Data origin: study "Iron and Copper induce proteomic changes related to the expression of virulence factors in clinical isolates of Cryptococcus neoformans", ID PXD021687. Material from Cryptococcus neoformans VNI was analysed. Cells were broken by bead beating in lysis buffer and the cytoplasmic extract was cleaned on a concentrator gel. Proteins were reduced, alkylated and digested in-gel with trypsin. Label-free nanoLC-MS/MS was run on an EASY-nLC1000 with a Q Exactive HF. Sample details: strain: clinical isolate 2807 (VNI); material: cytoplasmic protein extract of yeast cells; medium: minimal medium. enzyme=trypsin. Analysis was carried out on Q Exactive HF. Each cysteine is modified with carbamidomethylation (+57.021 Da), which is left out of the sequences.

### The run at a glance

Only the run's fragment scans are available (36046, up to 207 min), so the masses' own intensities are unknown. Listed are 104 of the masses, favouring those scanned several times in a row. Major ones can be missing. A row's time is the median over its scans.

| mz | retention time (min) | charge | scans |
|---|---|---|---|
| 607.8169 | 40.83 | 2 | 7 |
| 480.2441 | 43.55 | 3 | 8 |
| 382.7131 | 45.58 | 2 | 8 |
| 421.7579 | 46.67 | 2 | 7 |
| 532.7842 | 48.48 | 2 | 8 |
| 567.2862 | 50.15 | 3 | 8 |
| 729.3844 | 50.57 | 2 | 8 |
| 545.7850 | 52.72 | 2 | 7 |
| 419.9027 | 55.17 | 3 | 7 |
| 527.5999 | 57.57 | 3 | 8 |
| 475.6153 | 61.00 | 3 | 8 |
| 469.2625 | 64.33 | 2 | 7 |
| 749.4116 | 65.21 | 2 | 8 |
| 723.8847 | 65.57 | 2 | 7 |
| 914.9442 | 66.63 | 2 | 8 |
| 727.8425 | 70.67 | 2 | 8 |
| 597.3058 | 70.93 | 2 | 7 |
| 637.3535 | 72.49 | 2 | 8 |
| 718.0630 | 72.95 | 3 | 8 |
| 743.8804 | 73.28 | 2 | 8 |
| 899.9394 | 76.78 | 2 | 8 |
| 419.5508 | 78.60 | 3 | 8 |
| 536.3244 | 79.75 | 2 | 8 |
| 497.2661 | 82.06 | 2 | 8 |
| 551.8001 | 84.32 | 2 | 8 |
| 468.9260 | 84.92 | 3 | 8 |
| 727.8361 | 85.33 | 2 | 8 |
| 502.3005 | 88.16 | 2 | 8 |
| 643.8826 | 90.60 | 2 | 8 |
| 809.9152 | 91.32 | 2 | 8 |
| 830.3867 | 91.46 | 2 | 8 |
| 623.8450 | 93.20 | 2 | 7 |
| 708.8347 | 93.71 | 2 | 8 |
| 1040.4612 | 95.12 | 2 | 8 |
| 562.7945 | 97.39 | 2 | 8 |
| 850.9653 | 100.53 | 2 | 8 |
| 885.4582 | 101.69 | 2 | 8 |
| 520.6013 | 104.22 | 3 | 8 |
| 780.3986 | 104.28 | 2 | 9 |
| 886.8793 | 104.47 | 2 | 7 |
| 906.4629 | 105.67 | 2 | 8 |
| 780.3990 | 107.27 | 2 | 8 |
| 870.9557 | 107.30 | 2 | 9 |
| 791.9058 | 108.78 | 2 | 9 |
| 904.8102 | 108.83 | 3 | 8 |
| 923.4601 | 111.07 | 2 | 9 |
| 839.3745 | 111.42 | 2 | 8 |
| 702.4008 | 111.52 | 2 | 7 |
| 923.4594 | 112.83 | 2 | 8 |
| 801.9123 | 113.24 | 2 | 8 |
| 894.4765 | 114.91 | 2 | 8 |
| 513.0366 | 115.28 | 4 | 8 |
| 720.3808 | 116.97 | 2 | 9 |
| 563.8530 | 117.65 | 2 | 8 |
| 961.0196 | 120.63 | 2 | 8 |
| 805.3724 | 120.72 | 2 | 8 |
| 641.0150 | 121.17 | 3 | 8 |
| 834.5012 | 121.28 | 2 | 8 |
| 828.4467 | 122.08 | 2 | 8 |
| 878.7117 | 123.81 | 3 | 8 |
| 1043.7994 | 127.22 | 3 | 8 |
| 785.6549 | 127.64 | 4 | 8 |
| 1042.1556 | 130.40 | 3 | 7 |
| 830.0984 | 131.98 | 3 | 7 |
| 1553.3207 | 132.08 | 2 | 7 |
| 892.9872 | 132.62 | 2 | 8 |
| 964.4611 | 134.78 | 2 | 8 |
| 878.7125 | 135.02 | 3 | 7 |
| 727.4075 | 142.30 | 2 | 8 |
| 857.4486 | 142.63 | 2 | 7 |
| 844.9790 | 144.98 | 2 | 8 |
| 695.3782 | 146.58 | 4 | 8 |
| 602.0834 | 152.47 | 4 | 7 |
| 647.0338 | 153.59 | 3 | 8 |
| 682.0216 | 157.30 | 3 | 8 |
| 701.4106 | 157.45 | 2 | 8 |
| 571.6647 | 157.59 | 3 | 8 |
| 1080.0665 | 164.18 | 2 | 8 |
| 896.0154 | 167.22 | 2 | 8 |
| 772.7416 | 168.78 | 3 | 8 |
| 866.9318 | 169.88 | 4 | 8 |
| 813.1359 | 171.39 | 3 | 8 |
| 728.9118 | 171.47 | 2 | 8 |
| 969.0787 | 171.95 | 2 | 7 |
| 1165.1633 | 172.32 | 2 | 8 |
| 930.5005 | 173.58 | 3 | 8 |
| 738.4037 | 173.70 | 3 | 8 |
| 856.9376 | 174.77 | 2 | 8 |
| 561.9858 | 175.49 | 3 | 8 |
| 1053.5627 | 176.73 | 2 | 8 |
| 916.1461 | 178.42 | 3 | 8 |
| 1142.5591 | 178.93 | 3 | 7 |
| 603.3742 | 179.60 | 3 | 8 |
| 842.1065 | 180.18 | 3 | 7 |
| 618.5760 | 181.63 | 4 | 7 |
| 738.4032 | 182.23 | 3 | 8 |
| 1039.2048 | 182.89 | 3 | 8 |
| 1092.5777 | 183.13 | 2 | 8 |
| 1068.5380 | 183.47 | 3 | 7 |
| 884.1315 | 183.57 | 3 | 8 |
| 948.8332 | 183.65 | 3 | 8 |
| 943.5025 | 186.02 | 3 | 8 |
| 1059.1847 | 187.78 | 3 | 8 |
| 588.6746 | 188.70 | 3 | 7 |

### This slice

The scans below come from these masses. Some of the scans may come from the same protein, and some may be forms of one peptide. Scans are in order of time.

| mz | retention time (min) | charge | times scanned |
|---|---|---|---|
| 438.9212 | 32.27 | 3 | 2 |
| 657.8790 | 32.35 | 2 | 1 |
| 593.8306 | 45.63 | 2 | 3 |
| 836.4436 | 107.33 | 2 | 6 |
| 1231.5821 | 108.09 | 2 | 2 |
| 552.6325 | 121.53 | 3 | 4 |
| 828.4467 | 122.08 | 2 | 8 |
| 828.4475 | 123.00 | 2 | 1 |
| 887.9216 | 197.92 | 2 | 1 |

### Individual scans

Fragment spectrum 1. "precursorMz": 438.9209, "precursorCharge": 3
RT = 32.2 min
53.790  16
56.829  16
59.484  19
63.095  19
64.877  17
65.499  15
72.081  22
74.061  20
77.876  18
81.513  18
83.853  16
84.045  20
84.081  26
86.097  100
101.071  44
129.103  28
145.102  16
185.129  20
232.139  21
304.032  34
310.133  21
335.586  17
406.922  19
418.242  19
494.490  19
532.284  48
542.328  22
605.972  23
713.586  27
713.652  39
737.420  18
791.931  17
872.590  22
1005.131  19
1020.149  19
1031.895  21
Putative peptide: KAQITIQNSVGR
Confidence in the match: probable, 90%
Other possibilities: none in contention
Source protein: non-chaperonin molecular chaperone ATPase (CNAG_00334, J9VEL7)
Labelled peaks:
Imm-L/I	86.10
y5+	532.28
Imm-Q	101.07
Imm-K-NH3	84.08
b5+	542.33
Imm-V	72.08
y2+	232.14
Imm-Q-NH3	84.05
Imm-T	74.06
y4+	418.24

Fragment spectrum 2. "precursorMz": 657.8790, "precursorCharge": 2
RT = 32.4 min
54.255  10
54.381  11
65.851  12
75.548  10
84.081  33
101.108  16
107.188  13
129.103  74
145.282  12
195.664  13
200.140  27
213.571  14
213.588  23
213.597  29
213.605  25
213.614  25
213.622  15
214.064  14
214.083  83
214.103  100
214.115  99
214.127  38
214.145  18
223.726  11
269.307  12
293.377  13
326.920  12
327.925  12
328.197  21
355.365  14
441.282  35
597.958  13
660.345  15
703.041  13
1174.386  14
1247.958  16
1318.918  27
Putative peptide: KAQITIQNSVGR
Confidence in the match: probable, 90%
Other possibilities: none in contention
Source protein: non-chaperonin molecular chaperone ATPase (CNAG_00334, J9VEL7)
Labelled peaks:
b4+	441.28
Imm-K-NH3	84.08
b2+	200.14
b3+	328.20
a1+	101.11
y6+	660.35

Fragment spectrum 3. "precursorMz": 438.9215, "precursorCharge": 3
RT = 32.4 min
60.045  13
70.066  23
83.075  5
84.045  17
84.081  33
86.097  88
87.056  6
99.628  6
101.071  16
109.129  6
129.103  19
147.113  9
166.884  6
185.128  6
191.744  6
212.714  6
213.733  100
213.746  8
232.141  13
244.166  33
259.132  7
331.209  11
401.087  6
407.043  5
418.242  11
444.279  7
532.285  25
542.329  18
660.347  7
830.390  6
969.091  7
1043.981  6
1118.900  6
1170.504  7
The same precursor as scan 1 and at about the same time. Shared peaks include that scan's b5+, y2+, y4+ and y5+.
Putative peptide: KAQITIQNSVGR
Confidence in the match: confident, 99%
Other possibilities: none in contention
Source protein: non-chaperonin molecular chaperone ATPase (CNAG_00334, J9VEL7)
Labelled peaks:
Imm-L/I	86.10
Imm-K-NH3	84.08
y5+	532.29
b5+	542.33
Imm-Q-NH3	84.05
Imm-Q	101.07
Imm-S	60.05
y2+	232.14
y4+	418.24
y3+	331.21
y6+	660.35
Imm-N	87.06

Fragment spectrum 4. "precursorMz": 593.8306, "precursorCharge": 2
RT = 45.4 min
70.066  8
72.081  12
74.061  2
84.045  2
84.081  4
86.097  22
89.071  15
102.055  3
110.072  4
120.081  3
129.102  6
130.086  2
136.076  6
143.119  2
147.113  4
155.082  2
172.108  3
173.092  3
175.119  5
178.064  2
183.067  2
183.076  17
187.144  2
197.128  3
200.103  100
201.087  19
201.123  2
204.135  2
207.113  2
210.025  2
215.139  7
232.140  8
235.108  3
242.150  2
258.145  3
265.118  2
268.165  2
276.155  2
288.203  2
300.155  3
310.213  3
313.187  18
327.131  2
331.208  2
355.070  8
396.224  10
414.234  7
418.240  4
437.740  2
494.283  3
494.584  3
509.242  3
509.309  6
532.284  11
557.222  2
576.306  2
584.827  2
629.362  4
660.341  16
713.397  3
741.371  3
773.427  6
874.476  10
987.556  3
Compared with scan 1, the neutral mass is about 128.09 Da lighter. Recurring here: scan 1's y2+, y4+ and y5+. Moved by the same mass: scan 1's b5+ to 414.23 (b4+ here).
Putative peptide: AQITIQNSVGR
Confidence in the match: confident, 99%
Other possibilities: none in contention
Source protein: non-chaperonin molecular chaperone ATPase (CNAG_00334, J9VEL7)
Labelled peaks:
b2+	200.10
Imm-L/I	86.10
b3+	313.19
b2-NH3+	183.08
y6+	660.34
Imm-V	72.08
y5+	532.28
b4-H2O+	396.22
y8+	874.48
y2+	232.14
b4+	414.23
int IT	215.14
y7+	773.43
b5-H2O+	509.31
y1+	175.12
y4+	418.24
a2+	172.11
y9+	987.56
int IT-H2O	197.13
y9++	494.28
int IT-CO	187.14
int QI	242.15
Imm-T	74.06
p-H2O++	584.83
y3+	331.21
y8++	437.74
Imm-Q-NH3	84.05

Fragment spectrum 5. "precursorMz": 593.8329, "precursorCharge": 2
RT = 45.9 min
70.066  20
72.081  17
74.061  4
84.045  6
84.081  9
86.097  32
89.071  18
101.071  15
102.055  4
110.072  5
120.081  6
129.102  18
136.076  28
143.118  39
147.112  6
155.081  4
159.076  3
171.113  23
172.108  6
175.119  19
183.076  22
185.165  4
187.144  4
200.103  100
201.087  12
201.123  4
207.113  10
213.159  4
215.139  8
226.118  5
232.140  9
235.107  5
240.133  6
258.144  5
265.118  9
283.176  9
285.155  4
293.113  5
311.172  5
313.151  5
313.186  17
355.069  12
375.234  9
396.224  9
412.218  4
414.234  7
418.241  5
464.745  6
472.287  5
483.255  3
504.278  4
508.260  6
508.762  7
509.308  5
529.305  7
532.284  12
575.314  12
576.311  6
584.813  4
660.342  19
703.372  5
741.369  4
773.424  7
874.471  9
Same precursor as scan 4 and at about the same time. The peaks in common include scan 4's b4+, y1+, y2+, y4+, y5+, y6+, y7+ and y8+.
Putative peptide: AQITIQNSVGR
Confidence in the match: confident, 99%
Other possibilities: none in contention
Source protein: non-chaperonin molecular chaperone ATPase (CNAG_00334, J9VEL7)
Labelled peaks:
b2+	200.10
Imm-L/I	86.10
b2-NH3+	183.08
y6+	660.34
y1+	175.12
b3+	313.19
Imm-V	72.08
Imm-Q	101.07
y5+	532.28
y2+	232.14
b4-H2O+	396.22
y8+	874.47
int IT	215.14
b4+	414.23
y7+	773.42
Imm-Q-NH3	84.05
a2+	172.11
b5-H2O+	509.31
y4+	418.24
int IT-CO	187.14
Imm-T	74.06

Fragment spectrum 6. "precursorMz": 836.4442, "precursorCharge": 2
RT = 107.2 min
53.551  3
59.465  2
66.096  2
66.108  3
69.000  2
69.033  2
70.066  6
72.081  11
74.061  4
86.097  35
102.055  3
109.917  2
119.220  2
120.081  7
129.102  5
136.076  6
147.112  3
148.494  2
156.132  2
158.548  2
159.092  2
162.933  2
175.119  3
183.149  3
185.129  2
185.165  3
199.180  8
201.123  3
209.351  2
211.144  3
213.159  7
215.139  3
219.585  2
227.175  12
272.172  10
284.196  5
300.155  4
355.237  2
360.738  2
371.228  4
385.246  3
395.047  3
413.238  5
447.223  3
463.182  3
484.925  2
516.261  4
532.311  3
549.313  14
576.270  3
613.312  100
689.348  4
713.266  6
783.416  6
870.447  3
Putative peptide: LLGEFELSGIPPM(ox)PR
Confidence in the match: confident, 99%
Other possibilities: none in contention
Source protein: non-chaperonin molecular chaperone ATPase (CNAG_00334, J9VEL7)
Labelled peaks:
y5+	613.31
Imm-L/I	86.10
y5-CH4SO+	549.31
b2+	227.18
y2+	272.17
a2+	199.18
Imm-F	120.08
y7+	783.42
Imm-P	70.07
b3+	284.20
b4+	413.24
int LGE	300.16
int LSGI	371.23
y4+	516.26
b6+	689.35
int IP-CO	183.15
y8+	870.45
int GEFE	463.18
int IP	211.14
y1+	175.12
int LS	201.12
int LGEF	447.22
a4+	385.25
Imm-E	102.06

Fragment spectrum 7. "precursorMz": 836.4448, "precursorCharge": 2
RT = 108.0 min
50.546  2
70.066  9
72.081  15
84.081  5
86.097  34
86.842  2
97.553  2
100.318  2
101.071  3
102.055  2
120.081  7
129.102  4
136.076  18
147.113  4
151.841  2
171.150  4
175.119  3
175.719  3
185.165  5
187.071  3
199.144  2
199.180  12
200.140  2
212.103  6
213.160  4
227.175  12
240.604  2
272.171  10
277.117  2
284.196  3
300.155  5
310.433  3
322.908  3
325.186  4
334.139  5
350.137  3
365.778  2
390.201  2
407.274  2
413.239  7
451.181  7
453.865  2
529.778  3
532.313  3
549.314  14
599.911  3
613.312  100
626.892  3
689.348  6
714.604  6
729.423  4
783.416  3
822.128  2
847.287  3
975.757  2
The same precursor as scan 6. The peaks in common include that scan's b2+, b3+, b4+, b6+, y1+, y2+, y5+ and y7+.
Putative peptide: LLGEFELSGIPPM(ox)PR
Confidence in the match: confident, 99%
Other possibilities: none in contention
Source protein: non-chaperonin molecular chaperone ATPase (CNAG_00334, J9VEL7)
Labelled peaks:
y5+	613.31
Imm-L/I	86.10
y5-CH4SO+	549.31
b2+	227.18
a2+	199.18
y2+	272.17
Imm-P	70.07
Imm-F	120.08
b4+	413.24
b6+	689.35
int LGE	300.16
int GEF	334.14
y7+	783.42
b3+	284.20
int GE	187.07
y1+	175.12
Imm-E	102.06
int FEL	390.20
int EF	277.12

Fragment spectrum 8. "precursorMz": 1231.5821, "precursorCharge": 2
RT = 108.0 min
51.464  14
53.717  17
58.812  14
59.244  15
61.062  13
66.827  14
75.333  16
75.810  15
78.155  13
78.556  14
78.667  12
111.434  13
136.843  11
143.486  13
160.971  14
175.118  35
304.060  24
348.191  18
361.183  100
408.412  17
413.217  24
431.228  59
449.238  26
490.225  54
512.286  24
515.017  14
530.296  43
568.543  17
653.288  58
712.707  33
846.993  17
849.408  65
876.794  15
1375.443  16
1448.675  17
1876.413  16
Putative peptide: VFTTVEDNQTTVMFPVYEGER
Confidence in the match: probable, 90%
Other possibilities: none in contention
Source protein: non-chaperonin molecular chaperone ATPase (CNAG_00334, J9VEL7)
Labelled peaks:
y3+	361.18
y7+	849.41
b4-H2O+	431.23
y5+	653.29
y4+	490.23
b5-H2O+	530.30
y1+	175.12
b4+	449.24
b3+	348.19
b13-H2O+	1448.68

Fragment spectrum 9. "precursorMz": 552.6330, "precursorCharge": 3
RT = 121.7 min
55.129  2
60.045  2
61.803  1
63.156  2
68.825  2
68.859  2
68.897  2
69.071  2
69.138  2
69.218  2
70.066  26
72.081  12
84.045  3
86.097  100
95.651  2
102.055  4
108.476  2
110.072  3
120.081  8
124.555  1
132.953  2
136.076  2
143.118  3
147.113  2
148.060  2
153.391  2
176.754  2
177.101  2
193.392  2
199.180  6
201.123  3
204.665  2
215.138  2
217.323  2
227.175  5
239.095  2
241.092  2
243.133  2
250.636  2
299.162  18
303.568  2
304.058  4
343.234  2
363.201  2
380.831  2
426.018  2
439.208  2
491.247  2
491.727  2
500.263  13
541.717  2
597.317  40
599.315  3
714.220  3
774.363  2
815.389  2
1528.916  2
Relative to scan 6, the neutral mass is about 16.00 Da lighter. The peaks in common include scan 6's b2+. Shifted by that mass: scan 6's y4+ to 500.26, y5+ to 597.32.
Putative peptide: LLGEFELSGIPPMPR
Confidence in the match: possible, 60%
Other possibilities: none in contention
Source protein: non-chaperonin molecular chaperone ATPase (CNAG_00334, J9VEL7), if the peptide is right
Labelled peaks:
Imm-L/I	86.10
y5+	597.32
Imm-P	70.07
y5++	299.16
y4+	500.26
Imm-F	120.08
a2+	199.18
b2+	227.18
Imm-E	102.06
int LS	201.12
Imm-E-H2O	84.05
int EL-CO	215.14
int EL	243.13
y4++	250.64
Imm-S	60.05

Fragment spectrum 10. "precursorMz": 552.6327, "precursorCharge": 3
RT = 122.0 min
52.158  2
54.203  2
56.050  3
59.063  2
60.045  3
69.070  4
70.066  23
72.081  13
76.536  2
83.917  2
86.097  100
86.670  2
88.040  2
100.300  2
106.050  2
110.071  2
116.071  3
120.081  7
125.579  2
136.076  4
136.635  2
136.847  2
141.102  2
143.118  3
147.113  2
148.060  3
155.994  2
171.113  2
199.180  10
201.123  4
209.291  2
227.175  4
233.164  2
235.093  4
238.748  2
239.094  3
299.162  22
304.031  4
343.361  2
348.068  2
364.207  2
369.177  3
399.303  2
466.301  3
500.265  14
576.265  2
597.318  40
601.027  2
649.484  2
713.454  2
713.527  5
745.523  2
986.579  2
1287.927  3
Compared with scan 6, the neutral mass is about 16.00 Da lighter. The peaks in common include scan 6's b2+. Moved by the same mass: scan 6's y4+ to 500.27, y5+ to 597.32.
Putative peptide: LLGEFELSGIPPMPR
Confidence in the match: possible, 60%
Other possibilities: none in contention
Source protein: non-chaperonin molecular chaperone ATPase (CNAG_00334, J9VEL7), if the peptide is right
Labelled peaks:
Imm-L/I	86.10
y5+	597.32
Imm-P	70.07
y5++	299.16
y4+	500.27
a2+	199.18
Imm-F	120.08
b2+	227.18
int LS	201.12
Imm-S	60.05
int LG-CO	143.12
int LG	171.11

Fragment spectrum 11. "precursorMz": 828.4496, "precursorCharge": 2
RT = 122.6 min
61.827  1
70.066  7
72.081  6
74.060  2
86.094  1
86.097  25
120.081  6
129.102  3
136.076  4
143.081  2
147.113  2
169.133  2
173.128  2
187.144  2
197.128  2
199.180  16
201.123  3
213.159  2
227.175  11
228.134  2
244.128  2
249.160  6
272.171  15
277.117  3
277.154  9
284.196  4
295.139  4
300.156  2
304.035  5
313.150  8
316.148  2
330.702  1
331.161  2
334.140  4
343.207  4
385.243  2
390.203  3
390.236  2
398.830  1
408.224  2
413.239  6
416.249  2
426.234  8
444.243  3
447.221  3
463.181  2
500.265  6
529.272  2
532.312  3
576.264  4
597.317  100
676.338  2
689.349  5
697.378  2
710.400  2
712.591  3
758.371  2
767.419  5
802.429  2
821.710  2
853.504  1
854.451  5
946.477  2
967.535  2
Against scan 6, this peptide measures about 15.99 Da lighter. The peaks in common include scan 6's b2+, b3+, b4+, b6+ and y2+. Shifted by that mass: scan 6's y4+ to 500.27, y5+ to 597.32, y7+ to 767.42, y8+ to 854.45.
Putative peptide: LLGEFELSGIPPMPR
Confidence in the match: probable, 90%
Other possibilities: none in contention
Source protein: non-chaperonin molecular chaperone ATPase (CNAG_00334, J9VEL7)
Labelled peaks:
y5+	597.32
Imm-L/I	86.10
a2+	199.18
y2+	272.17
b2+	227.18
Imm-P	70.07
b4+	413.24
Imm-F	120.08
y4+	500.27
y7+	767.42
y8+	854.45
b6+	689.35
b3+	284.20
int GEF	334.14
int EF	277.12
int LS	201.12
int FEL	390.20
int LGEF	447.22
y6+	710.40
a4+	385.24
b7+	802.43
int LS-CO	173.13
int GEFE	463.18
int LGE	300.16
b9+	946.48
y9+	967.54

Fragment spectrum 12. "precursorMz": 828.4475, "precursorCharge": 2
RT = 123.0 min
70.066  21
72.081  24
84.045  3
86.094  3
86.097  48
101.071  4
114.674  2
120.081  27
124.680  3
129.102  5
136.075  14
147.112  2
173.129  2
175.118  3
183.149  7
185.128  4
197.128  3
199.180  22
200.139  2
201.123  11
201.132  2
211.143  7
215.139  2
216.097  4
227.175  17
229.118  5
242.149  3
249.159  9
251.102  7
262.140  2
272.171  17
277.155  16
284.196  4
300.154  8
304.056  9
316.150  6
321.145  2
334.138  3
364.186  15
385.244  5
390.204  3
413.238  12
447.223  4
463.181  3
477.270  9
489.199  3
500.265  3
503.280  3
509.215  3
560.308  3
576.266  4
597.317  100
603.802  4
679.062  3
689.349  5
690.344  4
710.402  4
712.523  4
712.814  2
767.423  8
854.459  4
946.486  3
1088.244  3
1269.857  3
Same precursor as scan 11 and at about the same time. Recurring here: that scan's b6+, b9+, y2+, y4+, y5+, y6+, y7+ and y8+.
Putative peptide: LLGEFELSGIPPMPR
Confidence in the match: confident, 99%
Other possibilities: none in contention
Source protein: non-chaperonin molecular chaperone ATPase (CNAG_00334, J9VEL7)
Labelled peaks:
y5+	597.32
Imm-L/I	86.10
Imm-F	120.08
a2+	199.18
Imm-P	70.07
b2+	227.18
y2+	272.17
b4+	413.24
int LS	201.12
int LGE	300.15
y7+	767.42
int IP	211.14
int IP-CO	183.15
b6+	689.35
a4+	385.24
int LGEF	447.22
b3+	284.20
y8+	854.46
y6+	710.40
y1+	175.12
int GEFE	463.18
Imm-E-H2O	84.05
y4+	500.27
b5+	560.31
int FEL	390.20
b9+	946.49
int GEF	334.14
int LS-CO	173.13

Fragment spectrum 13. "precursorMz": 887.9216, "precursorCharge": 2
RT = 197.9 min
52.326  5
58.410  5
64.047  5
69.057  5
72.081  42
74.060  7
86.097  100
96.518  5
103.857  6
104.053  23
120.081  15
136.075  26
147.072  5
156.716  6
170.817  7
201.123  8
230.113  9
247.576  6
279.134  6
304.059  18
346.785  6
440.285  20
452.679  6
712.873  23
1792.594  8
Putative peptide: no peptide assigned

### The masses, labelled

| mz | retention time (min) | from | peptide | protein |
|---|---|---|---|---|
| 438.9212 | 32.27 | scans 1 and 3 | KAQITIQNSVGR | non-chaperonin molecular chaperone ATPase (J9VEL7) |
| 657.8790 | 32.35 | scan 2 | KAQITIQNSVGR | non-chaperonin molecular chaperone ATPase (J9VEL7) |
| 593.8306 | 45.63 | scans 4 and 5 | AQITIQNSVGR | non-chaperonin molecular chaperone ATPase (J9VEL7) |
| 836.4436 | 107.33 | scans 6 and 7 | LLGEFELSGIPPM(ox)PR | non-chaperonin molecular chaperone ATPase (J9VEL7) |
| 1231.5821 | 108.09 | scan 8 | VFTTVEDNQTTVMFPVYEGER | non-chaperonin molecular chaperone ATPase (J9VEL7) |
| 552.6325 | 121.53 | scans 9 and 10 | LLGEFELSGIPPMPR (uncertain) | non-chaperonin molecular chaperone ATPase (J9VEL7), if the peptide is right |
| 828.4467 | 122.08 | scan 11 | LLGEFELSGIPPMPR | non-chaperonin molecular chaperone ATPase (J9VEL7) |
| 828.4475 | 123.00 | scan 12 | LLGEFELSGIPPMPR | non-chaperonin molecular chaperone ATPase (J9VEL7) |
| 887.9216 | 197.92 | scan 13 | unknown | - |

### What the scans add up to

- Scans 1, 2, 3, 4, 5, 6, 7, 8, 11 and 12: 4 peptides of non-chaperonin molecular chaperone ATPase (CNAG_00334, J9VEL7). These scans cover residues 431-451, 459-473 and 502-513 of its 614 residues. Scans 9 and 10 may belong here too.